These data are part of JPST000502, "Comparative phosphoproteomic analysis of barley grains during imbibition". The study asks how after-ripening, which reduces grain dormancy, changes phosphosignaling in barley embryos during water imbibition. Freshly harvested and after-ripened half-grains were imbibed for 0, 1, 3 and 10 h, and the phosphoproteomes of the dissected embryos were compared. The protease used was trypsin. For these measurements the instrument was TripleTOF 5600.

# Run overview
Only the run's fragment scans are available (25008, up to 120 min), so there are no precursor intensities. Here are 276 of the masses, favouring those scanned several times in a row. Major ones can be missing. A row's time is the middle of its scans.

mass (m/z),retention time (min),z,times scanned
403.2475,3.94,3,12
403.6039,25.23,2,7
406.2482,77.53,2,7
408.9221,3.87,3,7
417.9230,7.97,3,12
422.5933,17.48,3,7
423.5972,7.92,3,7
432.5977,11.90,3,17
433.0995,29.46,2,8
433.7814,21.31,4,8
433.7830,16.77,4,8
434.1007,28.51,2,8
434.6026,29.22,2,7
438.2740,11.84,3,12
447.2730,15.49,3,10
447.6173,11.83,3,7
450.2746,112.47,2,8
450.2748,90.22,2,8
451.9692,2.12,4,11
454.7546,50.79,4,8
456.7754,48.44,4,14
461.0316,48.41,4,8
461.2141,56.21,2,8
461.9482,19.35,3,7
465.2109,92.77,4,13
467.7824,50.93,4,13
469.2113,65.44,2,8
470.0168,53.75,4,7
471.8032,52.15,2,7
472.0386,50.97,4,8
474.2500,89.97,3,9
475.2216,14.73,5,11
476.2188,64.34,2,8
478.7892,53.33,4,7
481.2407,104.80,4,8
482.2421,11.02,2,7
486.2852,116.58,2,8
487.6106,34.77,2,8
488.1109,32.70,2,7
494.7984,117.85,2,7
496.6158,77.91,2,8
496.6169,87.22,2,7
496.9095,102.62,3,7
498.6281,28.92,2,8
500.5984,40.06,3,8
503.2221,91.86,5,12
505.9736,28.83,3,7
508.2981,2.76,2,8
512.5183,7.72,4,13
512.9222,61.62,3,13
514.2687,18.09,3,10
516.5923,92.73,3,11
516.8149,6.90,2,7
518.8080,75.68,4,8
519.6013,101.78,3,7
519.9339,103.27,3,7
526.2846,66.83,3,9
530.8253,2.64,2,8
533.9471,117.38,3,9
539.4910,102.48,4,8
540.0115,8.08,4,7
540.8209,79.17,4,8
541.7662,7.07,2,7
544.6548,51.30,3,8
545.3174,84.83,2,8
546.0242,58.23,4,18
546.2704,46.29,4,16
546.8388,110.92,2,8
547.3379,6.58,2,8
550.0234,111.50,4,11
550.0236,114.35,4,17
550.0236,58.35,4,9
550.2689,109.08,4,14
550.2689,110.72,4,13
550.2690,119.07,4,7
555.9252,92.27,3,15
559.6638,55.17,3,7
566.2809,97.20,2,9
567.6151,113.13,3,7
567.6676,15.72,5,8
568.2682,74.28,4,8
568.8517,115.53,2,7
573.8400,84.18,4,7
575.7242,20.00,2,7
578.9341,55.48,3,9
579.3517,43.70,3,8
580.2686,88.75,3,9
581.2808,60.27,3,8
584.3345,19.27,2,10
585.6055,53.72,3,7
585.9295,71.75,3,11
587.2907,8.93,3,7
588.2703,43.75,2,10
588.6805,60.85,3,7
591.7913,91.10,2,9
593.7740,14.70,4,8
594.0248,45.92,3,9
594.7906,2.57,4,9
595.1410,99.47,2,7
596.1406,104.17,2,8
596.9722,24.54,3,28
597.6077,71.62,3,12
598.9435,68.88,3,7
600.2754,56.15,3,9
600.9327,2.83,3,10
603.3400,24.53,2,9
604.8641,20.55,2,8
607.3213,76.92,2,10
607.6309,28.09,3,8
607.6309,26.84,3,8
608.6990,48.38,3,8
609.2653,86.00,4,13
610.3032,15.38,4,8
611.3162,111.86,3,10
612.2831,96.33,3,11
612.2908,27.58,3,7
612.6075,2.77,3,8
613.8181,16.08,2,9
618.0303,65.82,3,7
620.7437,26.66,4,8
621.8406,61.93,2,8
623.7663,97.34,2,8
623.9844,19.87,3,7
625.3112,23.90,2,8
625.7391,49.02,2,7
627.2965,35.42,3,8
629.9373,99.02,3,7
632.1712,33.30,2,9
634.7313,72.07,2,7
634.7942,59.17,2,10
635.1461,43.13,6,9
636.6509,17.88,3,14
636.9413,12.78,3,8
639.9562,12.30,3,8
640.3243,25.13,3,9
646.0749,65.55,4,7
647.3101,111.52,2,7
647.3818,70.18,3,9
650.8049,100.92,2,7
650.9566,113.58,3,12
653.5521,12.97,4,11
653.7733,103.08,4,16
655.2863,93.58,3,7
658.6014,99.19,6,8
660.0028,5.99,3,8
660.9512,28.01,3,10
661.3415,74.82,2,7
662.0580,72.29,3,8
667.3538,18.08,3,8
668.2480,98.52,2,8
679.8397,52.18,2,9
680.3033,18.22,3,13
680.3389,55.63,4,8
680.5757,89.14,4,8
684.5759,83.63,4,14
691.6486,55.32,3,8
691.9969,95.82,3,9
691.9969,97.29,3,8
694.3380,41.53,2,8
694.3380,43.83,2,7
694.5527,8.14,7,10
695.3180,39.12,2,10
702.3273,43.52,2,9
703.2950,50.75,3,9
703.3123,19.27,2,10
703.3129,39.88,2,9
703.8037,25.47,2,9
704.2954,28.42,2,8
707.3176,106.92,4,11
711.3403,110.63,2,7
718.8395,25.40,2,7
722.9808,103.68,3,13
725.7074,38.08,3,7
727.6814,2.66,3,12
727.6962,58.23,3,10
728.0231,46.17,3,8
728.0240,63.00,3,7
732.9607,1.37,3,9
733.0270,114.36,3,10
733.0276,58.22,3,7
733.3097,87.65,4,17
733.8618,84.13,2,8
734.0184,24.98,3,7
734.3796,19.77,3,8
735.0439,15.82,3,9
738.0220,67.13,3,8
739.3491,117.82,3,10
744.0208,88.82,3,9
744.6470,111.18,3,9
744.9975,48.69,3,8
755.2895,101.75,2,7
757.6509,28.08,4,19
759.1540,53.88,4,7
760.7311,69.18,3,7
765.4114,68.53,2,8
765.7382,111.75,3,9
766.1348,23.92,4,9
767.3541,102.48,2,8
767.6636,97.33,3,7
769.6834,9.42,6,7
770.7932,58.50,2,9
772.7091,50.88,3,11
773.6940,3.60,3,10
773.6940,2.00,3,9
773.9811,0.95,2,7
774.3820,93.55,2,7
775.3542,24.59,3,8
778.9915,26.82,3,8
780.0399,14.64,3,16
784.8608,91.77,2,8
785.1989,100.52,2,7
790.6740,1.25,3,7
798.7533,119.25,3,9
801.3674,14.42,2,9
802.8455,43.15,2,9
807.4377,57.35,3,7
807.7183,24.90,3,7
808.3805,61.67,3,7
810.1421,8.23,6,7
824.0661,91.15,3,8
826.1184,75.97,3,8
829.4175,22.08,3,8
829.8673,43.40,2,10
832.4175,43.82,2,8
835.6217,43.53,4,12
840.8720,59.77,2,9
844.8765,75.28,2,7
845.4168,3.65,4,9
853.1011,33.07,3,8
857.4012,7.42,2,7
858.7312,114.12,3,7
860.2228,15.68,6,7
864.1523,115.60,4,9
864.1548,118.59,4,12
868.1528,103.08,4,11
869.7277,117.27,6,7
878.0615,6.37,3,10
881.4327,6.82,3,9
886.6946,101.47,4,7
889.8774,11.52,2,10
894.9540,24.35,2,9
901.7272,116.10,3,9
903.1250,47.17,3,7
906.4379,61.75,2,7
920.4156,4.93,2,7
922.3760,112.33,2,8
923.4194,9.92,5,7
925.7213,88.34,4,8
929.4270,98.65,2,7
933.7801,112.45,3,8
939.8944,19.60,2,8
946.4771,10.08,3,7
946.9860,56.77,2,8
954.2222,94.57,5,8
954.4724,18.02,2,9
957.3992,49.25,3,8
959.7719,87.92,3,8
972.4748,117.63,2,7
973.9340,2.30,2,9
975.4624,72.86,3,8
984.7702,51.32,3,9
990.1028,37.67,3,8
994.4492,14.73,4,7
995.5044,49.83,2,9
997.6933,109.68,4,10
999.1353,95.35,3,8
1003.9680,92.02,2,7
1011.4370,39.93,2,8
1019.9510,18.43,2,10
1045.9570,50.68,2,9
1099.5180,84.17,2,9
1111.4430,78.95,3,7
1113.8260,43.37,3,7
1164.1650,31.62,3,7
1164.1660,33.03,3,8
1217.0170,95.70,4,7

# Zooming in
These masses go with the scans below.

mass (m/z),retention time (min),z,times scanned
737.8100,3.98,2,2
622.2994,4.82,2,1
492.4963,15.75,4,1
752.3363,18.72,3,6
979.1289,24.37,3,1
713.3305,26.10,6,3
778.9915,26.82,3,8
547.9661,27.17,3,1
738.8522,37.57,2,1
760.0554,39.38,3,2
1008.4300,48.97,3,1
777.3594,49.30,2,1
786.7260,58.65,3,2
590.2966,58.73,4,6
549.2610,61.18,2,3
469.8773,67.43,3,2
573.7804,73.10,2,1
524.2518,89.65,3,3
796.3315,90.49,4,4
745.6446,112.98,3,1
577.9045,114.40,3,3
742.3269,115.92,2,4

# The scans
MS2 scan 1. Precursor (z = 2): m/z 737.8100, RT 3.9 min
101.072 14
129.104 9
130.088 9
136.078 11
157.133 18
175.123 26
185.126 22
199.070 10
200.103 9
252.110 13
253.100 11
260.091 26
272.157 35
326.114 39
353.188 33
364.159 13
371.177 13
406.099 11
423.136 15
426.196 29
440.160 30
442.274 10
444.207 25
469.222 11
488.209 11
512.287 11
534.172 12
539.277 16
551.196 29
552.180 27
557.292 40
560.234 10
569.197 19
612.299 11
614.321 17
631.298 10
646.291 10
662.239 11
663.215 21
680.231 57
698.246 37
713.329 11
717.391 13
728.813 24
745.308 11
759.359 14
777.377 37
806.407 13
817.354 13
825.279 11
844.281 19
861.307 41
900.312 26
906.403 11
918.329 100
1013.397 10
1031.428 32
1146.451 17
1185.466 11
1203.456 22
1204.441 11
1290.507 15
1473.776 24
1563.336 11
ID: ALSGDLGYEENC[Trioxidation]R
Posterior probability: 90%
Peak assignments:
136.078 imm. Y
157.133 a2
185.126 b2
260.091 internal SGD
272.157 b3
326.114 y2
423.136 y3-NH3
426.196 b5-H2O
440.160 y3
444.207 b5
539.277 b6-H2O
551.196 y4-H2O
552.180 y4-NH3
557.292 b6
569.197 y4
614.321 b7
680.231 y5-H2O
698.246 y5
728.813 precursor-H2O^2
759.359 b8-H2O
777.377 b8
844.281 y6-NH3
861.307 y6
900.312 y7-H2O
906.403 b9
918.329 y7
1013.397 y8-H2O
1031.428 y8
1146.451 y9
1185.466 y10-H2O
1203.456 y10
1290.507 y11

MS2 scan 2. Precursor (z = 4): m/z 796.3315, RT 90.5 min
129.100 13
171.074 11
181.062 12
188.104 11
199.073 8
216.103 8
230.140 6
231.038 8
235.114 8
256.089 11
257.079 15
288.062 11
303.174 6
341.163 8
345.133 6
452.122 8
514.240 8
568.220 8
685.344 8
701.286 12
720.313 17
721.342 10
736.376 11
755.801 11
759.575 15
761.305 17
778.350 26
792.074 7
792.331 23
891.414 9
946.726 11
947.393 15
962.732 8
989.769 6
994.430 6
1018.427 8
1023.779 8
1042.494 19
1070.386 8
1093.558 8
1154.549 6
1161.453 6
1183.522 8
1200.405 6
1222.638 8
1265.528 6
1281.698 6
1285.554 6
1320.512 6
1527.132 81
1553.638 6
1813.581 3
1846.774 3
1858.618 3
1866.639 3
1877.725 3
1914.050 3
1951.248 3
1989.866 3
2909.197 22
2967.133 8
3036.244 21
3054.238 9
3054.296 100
ID: unassigned

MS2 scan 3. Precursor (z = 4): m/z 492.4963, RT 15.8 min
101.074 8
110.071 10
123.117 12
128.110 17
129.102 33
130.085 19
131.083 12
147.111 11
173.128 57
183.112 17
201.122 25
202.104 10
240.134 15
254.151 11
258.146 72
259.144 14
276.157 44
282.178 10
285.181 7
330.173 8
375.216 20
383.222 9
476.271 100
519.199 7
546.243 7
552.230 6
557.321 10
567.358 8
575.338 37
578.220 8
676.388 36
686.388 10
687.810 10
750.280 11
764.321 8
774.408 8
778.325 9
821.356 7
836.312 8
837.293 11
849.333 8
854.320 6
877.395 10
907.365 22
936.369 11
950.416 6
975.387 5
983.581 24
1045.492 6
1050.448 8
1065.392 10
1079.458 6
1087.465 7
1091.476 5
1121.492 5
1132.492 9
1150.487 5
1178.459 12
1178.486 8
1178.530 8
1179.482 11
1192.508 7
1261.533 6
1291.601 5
ID: ISAAC[Glutathione]RDGVLTVTVEK
Posterior probability: 80%
Peak assignments:
129.102 y1-H2O
130.085 y1-NH3
147.111 y1
173.128 a2
183.112 b2-H2O
201.122 b2
254.151 b3-H2O
258.146 y2-H2O
276.157 y2
375.216 y3
476.271 y4
557.321 y5-H2O
575.338 y5
676.388 y6
687.810 b11-H2O^2
907.365 b6
1150.487 a9
1178.486 b9
1179.482 b9+i
1291.601 b10

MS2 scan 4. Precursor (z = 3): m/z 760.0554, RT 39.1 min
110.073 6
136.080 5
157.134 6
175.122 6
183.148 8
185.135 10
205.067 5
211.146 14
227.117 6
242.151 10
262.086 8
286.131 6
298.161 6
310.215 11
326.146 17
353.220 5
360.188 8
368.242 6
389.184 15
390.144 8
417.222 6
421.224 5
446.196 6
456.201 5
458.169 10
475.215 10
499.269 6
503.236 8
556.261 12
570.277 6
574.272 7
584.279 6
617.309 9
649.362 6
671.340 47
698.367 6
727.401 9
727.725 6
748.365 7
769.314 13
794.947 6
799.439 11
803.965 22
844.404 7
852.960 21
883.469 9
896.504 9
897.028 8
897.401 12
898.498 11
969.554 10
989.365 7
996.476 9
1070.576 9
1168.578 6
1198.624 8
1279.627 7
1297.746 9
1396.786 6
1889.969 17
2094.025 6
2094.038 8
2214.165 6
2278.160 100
ID: ALGM[Oxidation]GGAPLVVQTAVKPVDSGS[Phospho]K
Posterior probability: 55%
Could also be: ALGM[Oxidation]GGAPLVVQTAVKPVDS[Phospho]GSK, 40%
Too few site-determining ions to place the modification firmly.
Peak assignments, taking the likeliest candidate:
157.134 a2
183.148 internal PL-CO
205.067 internal GM[Oxidation]
211.146 internal PL
242.151 b3
262.086 internal GM[Oxidation]G
310.215 internal PLV
360.188 y4-H3PO4
389.184 b4
458.169 y4
475.215 y5-H3PO4
503.236 b6
556.261 b7-H2O
574.272 b7
649.362 y13-H3PO4^2
671.340 y7-H3PO4
727.401 precursor-H3PO4^3
769.314 y7
794.947 b17-H2O^2
799.439 y8-H3PO4
803.965 b17^2
852.960 y16^2
883.469 b10
896.504 y19-H3PO4^2
897.401 y8
898.498 y9-H3PO4
969.554 y10-H3PO4
996.476 y9
1070.576 y11-H3PO4
1168.578 y11
1198.624 y12-H3PO4
1396.786 y14-H3PO4
1889.969 y19
2094.025 y21
2278.160 precursor

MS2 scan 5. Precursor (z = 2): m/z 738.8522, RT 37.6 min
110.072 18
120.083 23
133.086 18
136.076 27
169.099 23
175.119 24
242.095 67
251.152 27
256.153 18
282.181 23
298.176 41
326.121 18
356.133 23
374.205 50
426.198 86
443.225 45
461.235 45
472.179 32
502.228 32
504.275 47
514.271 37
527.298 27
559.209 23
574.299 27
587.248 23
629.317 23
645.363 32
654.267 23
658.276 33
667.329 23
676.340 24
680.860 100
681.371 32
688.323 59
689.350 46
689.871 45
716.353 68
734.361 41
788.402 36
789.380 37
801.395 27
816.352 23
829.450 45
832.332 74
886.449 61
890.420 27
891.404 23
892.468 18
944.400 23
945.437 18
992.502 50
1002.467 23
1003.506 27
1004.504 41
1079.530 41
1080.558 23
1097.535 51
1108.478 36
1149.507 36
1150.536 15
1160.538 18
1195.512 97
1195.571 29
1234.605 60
ID: APISYLSSVSSAS[Phospho]K
Posterior probability: 95%
Peak assignments:
136.076 imm. Y
169.099 b2
282.181 b3
298.176 internal PIS
374.205 y4-H3PO4
461.235 y5-H3PO4
472.179 y4
514.271 b5-H2O
559.209 y5
645.363 b6
658.276 y6
689.871 precursor-H3PO4^2
734.361 y8-H3PO4
832.332 y8
945.437 y9
1097.535 y11-H3PO4
1108.478 y10
1195.512 y11

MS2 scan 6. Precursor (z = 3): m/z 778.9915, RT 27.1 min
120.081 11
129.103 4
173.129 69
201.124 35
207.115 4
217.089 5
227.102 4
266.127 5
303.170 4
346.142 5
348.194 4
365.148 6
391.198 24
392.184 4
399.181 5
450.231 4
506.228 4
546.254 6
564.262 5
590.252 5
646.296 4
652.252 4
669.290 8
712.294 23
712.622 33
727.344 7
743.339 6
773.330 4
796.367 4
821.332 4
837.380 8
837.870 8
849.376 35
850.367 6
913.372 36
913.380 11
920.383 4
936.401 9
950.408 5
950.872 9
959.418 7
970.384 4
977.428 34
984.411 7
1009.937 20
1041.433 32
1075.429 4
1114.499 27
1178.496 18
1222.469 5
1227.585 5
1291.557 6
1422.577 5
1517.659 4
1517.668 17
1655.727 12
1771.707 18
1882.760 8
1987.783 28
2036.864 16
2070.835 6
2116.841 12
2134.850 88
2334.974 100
ID: TVFSESS[Phospho]PELHGAPM[Oxidation]YDSER
Posterior probability: 85%
Could also be: TVFSES[Phospho]SPELHGAPM[Oxidation]YDSER, 15%
Too few site-determining ions to place the modification firmly.
Peak assignments, taking the likeliest candidate:
120.081 imm. F
173.129 a2
201.124 b2
227.102 internal PE
266.127 internal HGA
348.194 b3
391.198 y3
506.228 y4
546.254 b5-H2O
564.262 b5
646.296 y11^2
652.252 y5-NH3
669.290 y5
773.330 precursor-NH3^3
837.380 y15-H3PO4^2
849.376 y7-CH4SO
913.372 y7
950.872 y16^2
984.411 y8
1041.433 y9
1114.499 y10-CH4SO
1178.496 y10
1227.585 y11-CH4SO
1291.557 y11
1422.577 b13
1517.668 y13
1771.707 y15
1882.760 y16-H2O
1987.783 y17
2036.864 y18-H3PO4
2116.841 y18-H2O
2134.850 y18
2334.974 precursor

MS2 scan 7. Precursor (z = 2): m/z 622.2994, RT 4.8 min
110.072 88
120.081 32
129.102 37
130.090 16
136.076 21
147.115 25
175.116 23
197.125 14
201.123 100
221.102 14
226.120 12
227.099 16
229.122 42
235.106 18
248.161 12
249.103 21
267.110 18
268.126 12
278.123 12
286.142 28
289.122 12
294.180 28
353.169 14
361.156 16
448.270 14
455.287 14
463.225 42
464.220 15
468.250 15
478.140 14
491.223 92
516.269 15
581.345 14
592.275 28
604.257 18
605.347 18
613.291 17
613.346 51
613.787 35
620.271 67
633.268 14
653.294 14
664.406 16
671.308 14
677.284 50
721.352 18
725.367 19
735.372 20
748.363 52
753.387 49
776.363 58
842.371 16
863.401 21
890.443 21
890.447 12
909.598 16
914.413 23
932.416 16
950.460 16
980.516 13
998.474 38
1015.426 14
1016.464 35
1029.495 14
ID: [Gln->pyro-Glu]-QLEHEGVSSFK
Posterior probability: 99%
Peak assignments:
110.072 imm. H
120.081 imm. F
129.102 y1-H2O
130.090 y1-NH3
147.115 y1
197.125 a2
286.142 internal EGV
294.180 y2
468.250 y4
491.223 b4
592.275 a5
613.291 precursor-H2O^2
613.787 precursor-NH3^2
620.271 b5
677.284 b6
735.372 y7-H2O
748.363 a7
753.387 y7
776.363 b7
863.401 b8
890.443 y8
932.416 b9-H2O

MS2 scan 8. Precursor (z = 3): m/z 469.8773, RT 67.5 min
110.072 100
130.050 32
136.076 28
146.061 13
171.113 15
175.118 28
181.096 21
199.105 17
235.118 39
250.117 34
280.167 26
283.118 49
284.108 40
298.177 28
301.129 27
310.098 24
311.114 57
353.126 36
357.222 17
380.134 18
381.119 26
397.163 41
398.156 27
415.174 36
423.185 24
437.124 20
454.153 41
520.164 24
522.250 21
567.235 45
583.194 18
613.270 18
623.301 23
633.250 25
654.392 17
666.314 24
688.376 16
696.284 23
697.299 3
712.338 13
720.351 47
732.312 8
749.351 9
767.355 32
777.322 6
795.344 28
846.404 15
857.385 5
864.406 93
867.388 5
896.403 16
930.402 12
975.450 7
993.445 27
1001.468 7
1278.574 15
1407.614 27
ID: NYHPTVIC[Glutathione]R
Posterior probability: 90%
Peak assignments:
110.072 imm. H
136.076 imm. Y
175.118 y1
250.117 a2
298.177 internal PTV
397.163 b3-H2O
415.174 b3
583.194 y2
613.270 b5
696.284 y3
712.338 b6
795.344 y4
993.445 y6
1407.614 precursor

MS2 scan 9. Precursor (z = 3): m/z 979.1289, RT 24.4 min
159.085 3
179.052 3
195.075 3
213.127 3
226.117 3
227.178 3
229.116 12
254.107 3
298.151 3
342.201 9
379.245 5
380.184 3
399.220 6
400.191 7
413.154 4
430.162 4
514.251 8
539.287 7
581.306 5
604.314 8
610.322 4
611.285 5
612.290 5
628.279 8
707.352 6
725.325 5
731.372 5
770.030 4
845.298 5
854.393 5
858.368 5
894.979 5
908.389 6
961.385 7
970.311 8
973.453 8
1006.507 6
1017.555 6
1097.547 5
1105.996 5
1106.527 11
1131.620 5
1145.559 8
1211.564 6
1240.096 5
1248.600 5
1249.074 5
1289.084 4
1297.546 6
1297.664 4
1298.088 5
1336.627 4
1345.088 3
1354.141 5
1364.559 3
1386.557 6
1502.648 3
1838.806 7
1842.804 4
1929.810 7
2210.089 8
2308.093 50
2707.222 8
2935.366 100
ID: DILGDNPPALNNNSTTS[Phospho]NPTSKPSSVSK
Posterior probability: 30%
Could also be: DILGDNPPALNNNS[Phospho]TTSNPTSKPSSVSK, 15%; DILGDNPPALNNNSTT[Phospho]SNPTSKPSSVSK, 15%; DILGDNPPALNNNST[Phospho]TSNPTSKPSSVSK, 10%
Too few site-determining ions to place the modification firmly.
Peak assignments, taking the likeliest candidate:
229.116 b2
342.201 b3
399.220 b4
514.251 b5
973.453 precursor-NH3^3
1006.507 b10
1017.555 y10
1131.620 y11
1145.559 y22-H2O^2
1211.564 y23^2
1248.600 y25-H3PO4^2
1289.084 y25-NH3^2
1354.141 y26^2
2210.089 y22-H3PO4
2308.093 y22
2707.222 y26
2935.366 precursor

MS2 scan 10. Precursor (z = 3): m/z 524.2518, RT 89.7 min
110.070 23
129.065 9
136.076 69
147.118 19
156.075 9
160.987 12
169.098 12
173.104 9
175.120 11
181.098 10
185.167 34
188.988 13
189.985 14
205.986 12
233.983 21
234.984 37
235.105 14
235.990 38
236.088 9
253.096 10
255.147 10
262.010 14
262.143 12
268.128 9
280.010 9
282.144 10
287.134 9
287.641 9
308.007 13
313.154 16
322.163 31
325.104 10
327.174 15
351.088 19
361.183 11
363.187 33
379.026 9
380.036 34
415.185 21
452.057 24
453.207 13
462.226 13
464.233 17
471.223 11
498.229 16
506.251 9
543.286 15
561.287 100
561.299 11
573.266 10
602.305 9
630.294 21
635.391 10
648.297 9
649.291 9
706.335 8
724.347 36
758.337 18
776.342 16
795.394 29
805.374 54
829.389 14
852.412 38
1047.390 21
ID: PAYTGTGAGAYPTTDK
Posterior probability: 99%
Peak assignments:
136.076 imm. Y
169.098 b2
262.143 y2
287.134 internal GTGA
363.187 y3
415.185 internal PTTD
462.226 y9^2
464.233 y4
543.286 y5-H2O
561.287 y5
573.266 b6-H2O
630.294 b7-H2O
648.297 b7
706.335 y6-H2O
724.347 y6
758.337 b9-H2O
776.342 b9
795.394 y7
829.389 b10-H2O
852.412 y8

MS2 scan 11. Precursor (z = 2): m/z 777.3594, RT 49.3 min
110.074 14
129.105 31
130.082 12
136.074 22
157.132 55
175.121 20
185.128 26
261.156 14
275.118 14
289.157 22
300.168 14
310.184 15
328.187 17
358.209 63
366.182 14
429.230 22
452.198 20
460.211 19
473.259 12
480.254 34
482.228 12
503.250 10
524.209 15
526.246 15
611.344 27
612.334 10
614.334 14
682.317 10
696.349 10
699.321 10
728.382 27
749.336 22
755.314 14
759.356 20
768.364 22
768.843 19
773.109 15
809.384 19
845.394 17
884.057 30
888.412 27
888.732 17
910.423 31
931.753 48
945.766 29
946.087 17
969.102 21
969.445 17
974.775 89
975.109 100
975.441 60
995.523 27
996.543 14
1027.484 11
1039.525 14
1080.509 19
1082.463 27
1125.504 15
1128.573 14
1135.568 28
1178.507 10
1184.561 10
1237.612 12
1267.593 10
ID: [Acetyl]-ATLTS[Phospho]LTSNANPNK
Posterior probability: 30%
Could also be: [Acetyl]-ATLTSLTS[Phospho]NANPNK, 30%; [Acetyl]-ATLTSLT[Phospho]SNANPNK, 30%
Too few site-determining ions to place the modification firmly.
Peak assignments, taking the likeliest candidate:
261.156 y2
328.187 b3
358.209 y3
429.230 b4
611.344 b6-H3PO4
728.382 precursor-H3PO4^2
768.364 precursor-H2O^2
768.843 precursor-NH3^2
845.394 y8
1082.463 b10
1125.504 y10
1128.573 y11-H3PO4
1178.507 b11-H2O

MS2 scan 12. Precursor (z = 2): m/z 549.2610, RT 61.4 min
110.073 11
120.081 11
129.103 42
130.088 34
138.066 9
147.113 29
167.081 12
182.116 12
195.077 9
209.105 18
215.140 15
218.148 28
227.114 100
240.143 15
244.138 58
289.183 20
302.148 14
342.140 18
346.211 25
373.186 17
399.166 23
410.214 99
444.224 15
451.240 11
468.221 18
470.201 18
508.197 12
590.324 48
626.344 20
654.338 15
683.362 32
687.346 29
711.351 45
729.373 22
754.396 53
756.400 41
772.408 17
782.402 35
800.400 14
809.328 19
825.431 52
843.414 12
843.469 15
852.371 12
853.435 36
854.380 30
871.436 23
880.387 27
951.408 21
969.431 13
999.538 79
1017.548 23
ID: SRPS[Phospho]PFGAAK
Posterior probability: 99%
Peak assignments:
120.081 imm. F
129.103 y1-H2O
130.088 y1-NH3
147.113 y1
218.148 y2
227.114 b2-NH3
244.138 b2
289.183 y3
302.148 internal PFG
346.211 y4
373.186 internal PFGA
410.214 b4-H3PO4
444.224 internal PFGAA
508.197 b4
590.324 y6
654.338 b6-H3PO4
711.351 b7-H3PO4
756.400 y8-H3PO4
782.402 b8-H3PO4
809.328 b7
852.371 a8
853.435 b9-H3PO4
854.380 y8
880.387 b8
951.408 b9

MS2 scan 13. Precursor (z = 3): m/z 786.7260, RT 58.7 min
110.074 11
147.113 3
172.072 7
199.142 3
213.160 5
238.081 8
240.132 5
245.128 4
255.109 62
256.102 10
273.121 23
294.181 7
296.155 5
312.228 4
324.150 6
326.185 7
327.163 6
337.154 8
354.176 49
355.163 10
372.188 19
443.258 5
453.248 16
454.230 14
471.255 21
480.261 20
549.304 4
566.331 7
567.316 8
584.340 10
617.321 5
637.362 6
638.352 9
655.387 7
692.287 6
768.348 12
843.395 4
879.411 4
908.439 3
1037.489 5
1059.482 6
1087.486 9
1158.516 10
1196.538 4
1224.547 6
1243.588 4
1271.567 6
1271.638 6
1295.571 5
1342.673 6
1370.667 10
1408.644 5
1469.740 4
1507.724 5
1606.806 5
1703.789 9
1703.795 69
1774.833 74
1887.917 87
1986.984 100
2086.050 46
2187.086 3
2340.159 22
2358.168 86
ID: NGTVVLAPSNPRDEYQHWFK
Posterior probability: 99%
Peak assignments:
147.113 y1
172.072 b2
213.160 internal VL
245.128 a3
255.109 b3-H2O
273.121 b3
294.181 y2
312.228 internal VVL
354.176 b4-H2O
355.163 b4-NH3
372.188 b4
443.258 a5
453.248 b5-H2O
454.230 b5-NH3
471.255 b5
480.261 y3
566.331 b6-H2O
567.316 b6-NH3
584.340 b6
617.321 y4
637.362 b7-H2O
638.352 b7-NH3
843.395 y13-H2O^2
879.411 y14-NH3^2
908.439 y6
1037.489 y7
1703.795 y13
1774.833 y14
1887.917 y15
1986.984 y16
2086.050 y17
2187.086 y18
2358.168 precursor

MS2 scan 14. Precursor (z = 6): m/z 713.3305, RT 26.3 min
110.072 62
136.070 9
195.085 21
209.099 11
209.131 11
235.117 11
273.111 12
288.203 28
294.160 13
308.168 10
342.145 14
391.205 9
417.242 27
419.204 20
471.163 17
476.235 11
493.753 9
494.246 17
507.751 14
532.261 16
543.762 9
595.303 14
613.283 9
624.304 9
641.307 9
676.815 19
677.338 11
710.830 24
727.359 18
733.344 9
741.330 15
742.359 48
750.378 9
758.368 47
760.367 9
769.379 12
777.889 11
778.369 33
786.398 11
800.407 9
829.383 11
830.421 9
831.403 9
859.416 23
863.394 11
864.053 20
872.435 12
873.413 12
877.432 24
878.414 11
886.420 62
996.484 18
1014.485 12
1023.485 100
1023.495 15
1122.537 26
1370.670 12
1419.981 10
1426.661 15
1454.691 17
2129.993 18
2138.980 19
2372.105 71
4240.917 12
ID: EGLHGFHVHALGDTTNGC[Carbamidomethyl]M[Oxidation]STGPHFNPAGHVHGAPEDEIR
Posterior probability: 90%
Peak assignments:
110.072 imm. H
288.203 y2
417.242 y3
419.204 b4-H2O
494.246 b5
507.751 b9^2
641.307 b6
676.815 b13-H2O^2
727.359 b14-H2O^2
741.330 y6-NH3
742.359 y21^3
758.368 y6
760.367 b7-H2O
777.889 b15-H2O^2
778.369 b7
859.416 b8-H2O
863.394 b17-H2O^2
873.413 y16^2
877.432 b8
886.420 y8
996.484 b9-H2O
1014.485 b9
1023.485 y9
1122.537 y10
1370.670 b13
2372.105 y22

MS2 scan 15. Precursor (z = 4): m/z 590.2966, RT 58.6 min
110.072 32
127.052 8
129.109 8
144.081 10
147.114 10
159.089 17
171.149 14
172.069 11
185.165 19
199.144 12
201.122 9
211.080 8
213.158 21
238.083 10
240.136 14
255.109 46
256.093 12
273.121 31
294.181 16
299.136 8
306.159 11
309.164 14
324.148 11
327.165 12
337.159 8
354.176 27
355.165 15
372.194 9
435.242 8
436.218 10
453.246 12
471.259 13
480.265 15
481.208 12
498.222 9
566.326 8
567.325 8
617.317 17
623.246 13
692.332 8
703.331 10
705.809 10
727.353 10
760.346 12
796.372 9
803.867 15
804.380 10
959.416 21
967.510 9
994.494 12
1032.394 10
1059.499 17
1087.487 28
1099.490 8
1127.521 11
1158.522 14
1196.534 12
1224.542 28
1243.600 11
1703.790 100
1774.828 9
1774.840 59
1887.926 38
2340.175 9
Same neutral mass as scan 13, in a different charge state and at about the same time. Recurring here: scan 13's b5, y1, y2, y3, y4, y13, y14 and y15.
ID: NGTVVLAPSNPRDEYQHWFK
Posterior probability: 99%
Peak assignments:
110.072 imm. H
147.114 y1
159.089 imm. W
171.149 internal VV-CO
172.069 b2
185.165 internal VL-CO
199.144 internal VV
201.122 internal TV
213.158 internal VL
255.109 b3-H2O
256.093 b3-NH3
273.121 b3
294.181 y2
299.136 internal PSN
309.164 y4^2
324.148 internal HW
354.176 b4-H2O
355.165 b4-NH3
372.194 b4
453.246 b5-H2O
471.259 b5
480.265 y3
566.326 b6-H2O
567.325 b6-NH3
617.317 y4
703.331 y10^2
760.346 y11^2
803.867 y12^2
1703.790 y13
1774.828 y14
1887.926 y15

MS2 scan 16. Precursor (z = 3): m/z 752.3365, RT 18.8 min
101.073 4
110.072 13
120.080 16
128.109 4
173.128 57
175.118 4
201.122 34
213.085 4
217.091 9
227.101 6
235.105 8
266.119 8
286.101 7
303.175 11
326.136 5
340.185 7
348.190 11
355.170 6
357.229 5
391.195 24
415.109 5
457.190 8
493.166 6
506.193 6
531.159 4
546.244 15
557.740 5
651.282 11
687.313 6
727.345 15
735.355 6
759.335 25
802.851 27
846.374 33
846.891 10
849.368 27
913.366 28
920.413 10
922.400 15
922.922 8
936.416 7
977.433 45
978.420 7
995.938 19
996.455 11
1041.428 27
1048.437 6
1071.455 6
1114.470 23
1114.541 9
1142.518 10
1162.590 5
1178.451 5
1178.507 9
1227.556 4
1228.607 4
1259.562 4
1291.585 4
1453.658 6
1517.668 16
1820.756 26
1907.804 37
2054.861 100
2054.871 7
Against scan 6, this peptide measures about 79.97 Da lighter. The peaks in common include that scan's b2, b3, y3, y7, y9, y11 and y13. Shifted by that mass: scan 6's y17 to 1907.804, y18 to 2054.871.
ID: TVFSESSPELHGAPM[Oxidation]YDSER
Posterior probability: 99%
Peak assignments:
110.072 imm. H
120.080 imm. F
173.128 a2
175.118 y1
201.122 b2
227.101 internal PE
326.136 y5-H2O^2
340.185 internal PEL
348.190 b3
391.195 y3
457.190 y7^2
651.282 y5-H2O
759.335 y13^2
802.851 y14^2
846.374 y15^2
849.368 y7-CH4SO
913.366 y7
920.413 y8-CH4SO
977.433 y9-CH4SO
1041.428 y9
1291.585 y11
1453.658 y13-CH4SO
1517.668 y13
1820.756 y16
1907.804 y17
2054.871 y18

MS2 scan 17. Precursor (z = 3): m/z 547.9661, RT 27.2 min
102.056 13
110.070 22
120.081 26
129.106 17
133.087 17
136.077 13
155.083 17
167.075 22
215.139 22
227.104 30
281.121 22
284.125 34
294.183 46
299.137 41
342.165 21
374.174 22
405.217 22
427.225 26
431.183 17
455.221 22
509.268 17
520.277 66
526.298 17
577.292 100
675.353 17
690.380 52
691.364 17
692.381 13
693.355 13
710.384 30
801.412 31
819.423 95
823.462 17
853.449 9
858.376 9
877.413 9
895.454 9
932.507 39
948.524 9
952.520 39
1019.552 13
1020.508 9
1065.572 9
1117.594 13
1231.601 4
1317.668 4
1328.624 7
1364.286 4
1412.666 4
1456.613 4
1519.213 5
ID: VKPSNPSIELGPEFK
Posterior probability: 99%
Peak assignments:
102.056 imm. E
120.081 imm. F
155.083 internal GP
227.104 internal PE
284.125 internal GPE
294.183 y2
299.137 internal PSN
405.217 y3-H2O
509.268 b5-NH3
520.277 y4
526.298 b5
577.292 y5
690.380 y6
692.381 b7-H2O
693.355 b7-NH3
710.384 b7
801.412 y7-H2O
819.423 y7
823.462 b8
932.507 y8
952.520 b9
1019.552 y9
1317.668 y12

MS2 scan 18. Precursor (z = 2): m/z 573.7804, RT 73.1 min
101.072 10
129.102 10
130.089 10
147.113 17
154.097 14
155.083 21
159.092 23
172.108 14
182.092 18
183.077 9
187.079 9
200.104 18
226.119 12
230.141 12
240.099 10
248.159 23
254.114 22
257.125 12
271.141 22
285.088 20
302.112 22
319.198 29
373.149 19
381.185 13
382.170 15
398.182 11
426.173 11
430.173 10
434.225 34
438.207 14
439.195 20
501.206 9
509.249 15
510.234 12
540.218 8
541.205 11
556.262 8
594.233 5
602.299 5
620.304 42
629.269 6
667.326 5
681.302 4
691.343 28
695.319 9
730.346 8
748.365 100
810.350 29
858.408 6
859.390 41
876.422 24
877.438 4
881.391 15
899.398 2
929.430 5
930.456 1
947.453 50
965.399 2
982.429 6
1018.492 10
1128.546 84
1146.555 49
ID: QAAQGAWDATK
Posterior probability: 99%
Peak assignments:
101.072 a1
129.102 y1-H2O
147.113 y1
159.092 imm. W
172.108 a2
182.092 b2-H2O
183.077 b2-NH3
200.104 b2
248.159 y2
254.114 b3-NH3
257.125 internal AQG
271.141 b3
302.112 internal WD
319.198 y3
373.149 internal AWD
381.185 b4-H2O
382.170 b4-NH3
430.173 internal GAWD
434.225 y4
438.207 b5-H2O
439.195 b5-NH3
509.249 b6-H2O
510.234 b6-NH3
602.299 y5-H2O
620.304 y5
691.343 y6
695.319 b7-H2O
730.346 y7-H2O
748.365 y7
810.350 b8-H2O
858.408 y8-H2O
859.390 y8-NH3
876.422 y8
881.391 b9-H2O
899.398 b9
947.453 y9
982.429 b10-H2O
1018.492 y10
1146.555 precursor

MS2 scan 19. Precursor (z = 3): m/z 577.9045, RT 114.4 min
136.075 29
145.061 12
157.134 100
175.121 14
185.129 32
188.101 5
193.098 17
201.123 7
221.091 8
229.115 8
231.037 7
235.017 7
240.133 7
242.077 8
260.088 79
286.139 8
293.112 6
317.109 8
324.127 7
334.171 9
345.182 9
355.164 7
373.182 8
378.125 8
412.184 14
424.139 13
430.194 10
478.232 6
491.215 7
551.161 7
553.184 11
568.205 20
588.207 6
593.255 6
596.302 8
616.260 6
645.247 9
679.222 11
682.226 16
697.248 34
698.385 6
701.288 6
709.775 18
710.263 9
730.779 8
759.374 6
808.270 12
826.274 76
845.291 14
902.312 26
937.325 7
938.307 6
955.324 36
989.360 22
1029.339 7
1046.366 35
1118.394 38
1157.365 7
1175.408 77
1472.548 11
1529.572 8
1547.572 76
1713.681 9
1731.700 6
Against scan 1, the neutral mass is about 257.09 Da heavier. Recurring here: scan 1's b2. Moved by the same mass: that scan's y3 to 697.248, y4 to 826.274, y5 to 955.324, y6 to 1118.394, y7 to 1175.408.
ID: ALSGDLGYEENC[Glutathione]R
Posterior probability: 85%
Peak assignments:
136.075 imm. Y
145.061 internal SG
157.134 a2
175.121 y1
185.129 b2
193.098 internal GY-CO
201.123 internal LS
221.091 internal GY
242.077 internal SGD-H2O
260.088 internal SGD
286.139 internal GDL
293.112 internal YE
588.207 y7^2
596.302 b7-H2O
697.248 y3
730.779 y10^2
759.374 b8-H2O
808.270 y4-H2O
826.274 y4
937.325 y5-H2O
938.307 y5-NH3
955.324 y5
1118.394 y6
1175.408 y7
1529.572 y11-H2O
1547.572 y11
1731.700 precursor

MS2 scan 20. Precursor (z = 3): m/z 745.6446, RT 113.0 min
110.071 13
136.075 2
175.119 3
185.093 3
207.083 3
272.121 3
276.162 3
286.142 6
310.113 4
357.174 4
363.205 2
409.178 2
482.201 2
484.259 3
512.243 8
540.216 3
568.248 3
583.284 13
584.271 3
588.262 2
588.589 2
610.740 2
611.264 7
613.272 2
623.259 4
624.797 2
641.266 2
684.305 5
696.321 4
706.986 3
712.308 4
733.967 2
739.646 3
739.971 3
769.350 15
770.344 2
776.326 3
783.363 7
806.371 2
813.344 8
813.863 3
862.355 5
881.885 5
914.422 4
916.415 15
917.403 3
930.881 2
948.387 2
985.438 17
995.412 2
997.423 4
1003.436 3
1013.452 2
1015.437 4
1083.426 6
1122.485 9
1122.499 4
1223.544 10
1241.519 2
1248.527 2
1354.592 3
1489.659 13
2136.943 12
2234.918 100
ID: TTTAHGDVMTHS[Phospho]FGEGYSTR
Posterior probability: 99%
Peak assignments:
110.071 imm. H
136.075 imm. Y
175.119 y1
185.093 b2-H2O
276.162 y2
286.142 b3-H2O
310.113 internal HGD
357.174 b4-H2O
363.205 y3
512.243 b5
583.284 y5
610.740 y10^2
611.264 b12-H3PO4^2
684.305 b7
739.646 precursor-H2O^3
739.971 precursor-NH3^3
769.350 y7
776.326 y13^2
783.363 b8
813.344 y15-H3PO4^2
862.355 y15^2
881.885 y16-H3PO4^2
914.422 b9
916.415 y8
917.403 y17-H3PO4^2
930.881 y16^2
985.438 y9-H3PO4
997.423 b10-H2O
1015.437 b10
1083.426 y9
1122.499 y10-H3PO4
1223.544 y11-H3PO4
1354.592 y12-H3PO4
2234.918 precursor

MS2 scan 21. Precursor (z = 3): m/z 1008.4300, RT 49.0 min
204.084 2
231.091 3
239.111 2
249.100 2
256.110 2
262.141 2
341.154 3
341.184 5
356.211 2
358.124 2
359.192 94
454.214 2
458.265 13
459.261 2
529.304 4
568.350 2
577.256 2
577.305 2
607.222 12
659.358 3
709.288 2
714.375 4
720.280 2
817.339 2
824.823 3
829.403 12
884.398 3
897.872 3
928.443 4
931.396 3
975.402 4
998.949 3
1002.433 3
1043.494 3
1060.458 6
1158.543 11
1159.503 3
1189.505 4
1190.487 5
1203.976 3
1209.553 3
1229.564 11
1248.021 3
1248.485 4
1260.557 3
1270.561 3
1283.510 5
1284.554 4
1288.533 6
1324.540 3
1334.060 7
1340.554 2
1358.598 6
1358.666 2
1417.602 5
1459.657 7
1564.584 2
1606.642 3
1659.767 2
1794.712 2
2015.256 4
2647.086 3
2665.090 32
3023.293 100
ID: RDS[Phospho]PAPINEEVEM[Oxidation]TEADDVDNAAVPDK
Posterior probability: 99%
Peak assignments:
262.141 y2
341.154 b3-H3PO4
341.184 y3-H2O
359.192 y3
458.265 y4
529.304 y5
607.222 b5
714.375 y7
824.823 b14-NH3^2
829.403 y8
884.398 b16-H3PO4^2
897.872 b15^2
931.396 b8
1002.433 precursor-H2O^3
1043.494 y10
1060.458 b9
1158.543 y11
1189.505 b10
1203.976 b21-NH3^2
1229.564 y12
1248.021 b22^2
1260.557 a11
1270.561 b11-H2O
1283.510 b23^2
1284.554 y24-NH3^2
1288.533 b11
1324.540 b24-NH3^2
1358.598 y13
1417.602 b12
1459.657 y14
1794.712 b15
2647.086 b24-H2O
2665.090 b24
3023.293 precursor

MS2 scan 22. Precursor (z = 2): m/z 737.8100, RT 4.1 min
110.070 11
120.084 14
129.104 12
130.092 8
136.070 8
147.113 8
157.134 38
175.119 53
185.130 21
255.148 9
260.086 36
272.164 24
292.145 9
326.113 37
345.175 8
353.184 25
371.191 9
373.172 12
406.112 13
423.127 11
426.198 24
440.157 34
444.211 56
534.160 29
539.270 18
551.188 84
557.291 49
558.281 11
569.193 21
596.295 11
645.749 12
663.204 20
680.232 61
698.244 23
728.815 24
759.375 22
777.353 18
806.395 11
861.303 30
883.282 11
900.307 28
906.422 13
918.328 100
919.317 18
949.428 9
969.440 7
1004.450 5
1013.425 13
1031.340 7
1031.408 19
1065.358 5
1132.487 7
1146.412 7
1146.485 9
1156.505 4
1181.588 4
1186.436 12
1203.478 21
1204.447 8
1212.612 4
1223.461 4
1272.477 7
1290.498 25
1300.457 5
The same precursor as scan 1 and at about the same time. The peaks in common include that scan's y3, y4, y5, y6, y7, y8, y10 and y11.
ID: ALSGDLGYEENC[Trioxidation]R
Posterior probability: 90%
Peak assignments:
157.134 a2
175.119 y1
185.130 b2
260.086 internal SGD
272.164 b3
326.113 y2
373.172 internal LSGD
423.127 y3-NH3
426.198 b5-H2O
440.157 y3
444.211 b5
551.188 y4-H2O
557.291 b6
569.193 y4
596.295 b7-H2O
645.749 y11^2
680.232 y5-H2O
698.244 y5
728.815 precursor-H2O^2
759.375 b8-H2O
861.303 y6
900.307 y7-H2O
906.422 b9
918.328 y7
1031.408 y8
1132.487 b11-NH3
1186.436 y10-NH3
1203.478 y10
1272.477 y11-H2O
1290.498 y11

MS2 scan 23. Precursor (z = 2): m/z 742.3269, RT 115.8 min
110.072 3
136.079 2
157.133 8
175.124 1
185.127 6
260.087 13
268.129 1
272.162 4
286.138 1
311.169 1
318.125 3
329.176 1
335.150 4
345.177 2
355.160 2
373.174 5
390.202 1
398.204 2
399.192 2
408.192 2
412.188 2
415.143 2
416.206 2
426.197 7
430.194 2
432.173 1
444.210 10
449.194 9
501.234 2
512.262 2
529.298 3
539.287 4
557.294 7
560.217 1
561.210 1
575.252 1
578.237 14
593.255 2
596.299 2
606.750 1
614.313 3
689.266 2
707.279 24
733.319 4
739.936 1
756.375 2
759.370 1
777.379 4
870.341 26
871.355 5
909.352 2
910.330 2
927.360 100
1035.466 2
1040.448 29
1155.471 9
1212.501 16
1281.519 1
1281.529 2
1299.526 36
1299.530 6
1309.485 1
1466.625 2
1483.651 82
Against scan 1, this peptide measures about 9.03 Da heavier. Shared peaks include that scan's b2, b3, b5, b6, b7 and b8. Shifted by that mass: that scan's y2 to 335.150, y3 to 449.194, y4 to 578.237, y5 to 707.279, y6 to 870.341.
ID: ALSGDLGYEENC[Carbamidomethyl]R
Posterior probability: 99%
Peak assignments:
157.133 a2
185.127 b2
260.087 internal SGD
272.162 b3
286.138 internal GDL
311.169 b4-H2O
318.125 y2-NH3
335.150 y2
373.174 internal LSGD
426.197 b5-H2O
432.173 y3-NH3
444.210 b5
449.194 y3
529.298 a6
539.287 b6-H2O
557.294 b6
561.210 y4-NH3
578.237 y4
596.299 b7-H2O
606.750 y10^2
614.313 b7
689.266 y5-H2O
707.279 y5
733.319 precursor-H2O^2
759.370 b8-H2O
777.379 b8
870.341 y6
909.352 y7-H2O
910.330 y7-NH3
927.360 y7
1035.466 b10
1040.448 y8
1155.471 y9
1212.501 y10
1281.519 y11-H2O
1299.526 y11
1483.651 precursor

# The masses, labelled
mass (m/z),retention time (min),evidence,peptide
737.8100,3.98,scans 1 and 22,ALSGDLGYEENC[Trioxidation]R
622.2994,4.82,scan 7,[Gln->pyro-Glu]-QLEHEGVSSFK
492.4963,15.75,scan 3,ISAAC[Glutathione]RDGVLTVTVEK (uncertain)
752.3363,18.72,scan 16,TVFSESSPELHGAPM[Oxidation]YDSER
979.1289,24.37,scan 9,DILGDNPPALNNNSTTS[Phospho]NPTSKPSSVSK (only a guess)
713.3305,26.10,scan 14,EGLHGFHVHALGDTTNGC[Carbamidomethyl]M[Oxidation]STGPHFNPAGHVHGAPEDEIR
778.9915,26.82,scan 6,TVFSESS[Phospho]PELHGAPM[Oxidation]YDSER (site uncertain)
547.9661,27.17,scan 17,VKPSNPSIELGPEFK
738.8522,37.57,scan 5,APISYLSSVSSAS[Phospho]K
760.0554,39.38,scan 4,ALGM[Oxidation]GGAPLVVQTAVKPVDSGS[Phospho]K (site uncertain)
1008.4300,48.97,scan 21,RDS[Phospho]PAPINEEVEM[Oxidation]TEADDVDNAAVPDK
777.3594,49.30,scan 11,[Acetyl]-ATLTS[Phospho]LTSNANPNK (site uncertain)
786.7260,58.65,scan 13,NGTVVLAPSNPRDEYQHWFK
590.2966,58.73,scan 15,NGTVVLAPSNPRDEYQHWFK
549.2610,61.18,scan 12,SRPS[Phospho]PFGAAK
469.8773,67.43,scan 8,NYHPTVIC[Glutathione]R
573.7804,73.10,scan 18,QAAQGAWDATK
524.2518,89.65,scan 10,PAYTGTGAGAYPTTDK
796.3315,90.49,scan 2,unknown
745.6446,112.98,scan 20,TTTAHGDVMTHS[Phospho]FGEGYSTR
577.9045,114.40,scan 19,ALSGDLGYEENC[Glutathione]R
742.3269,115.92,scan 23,ALSGDLGYEENC[Carbamidomethyl]R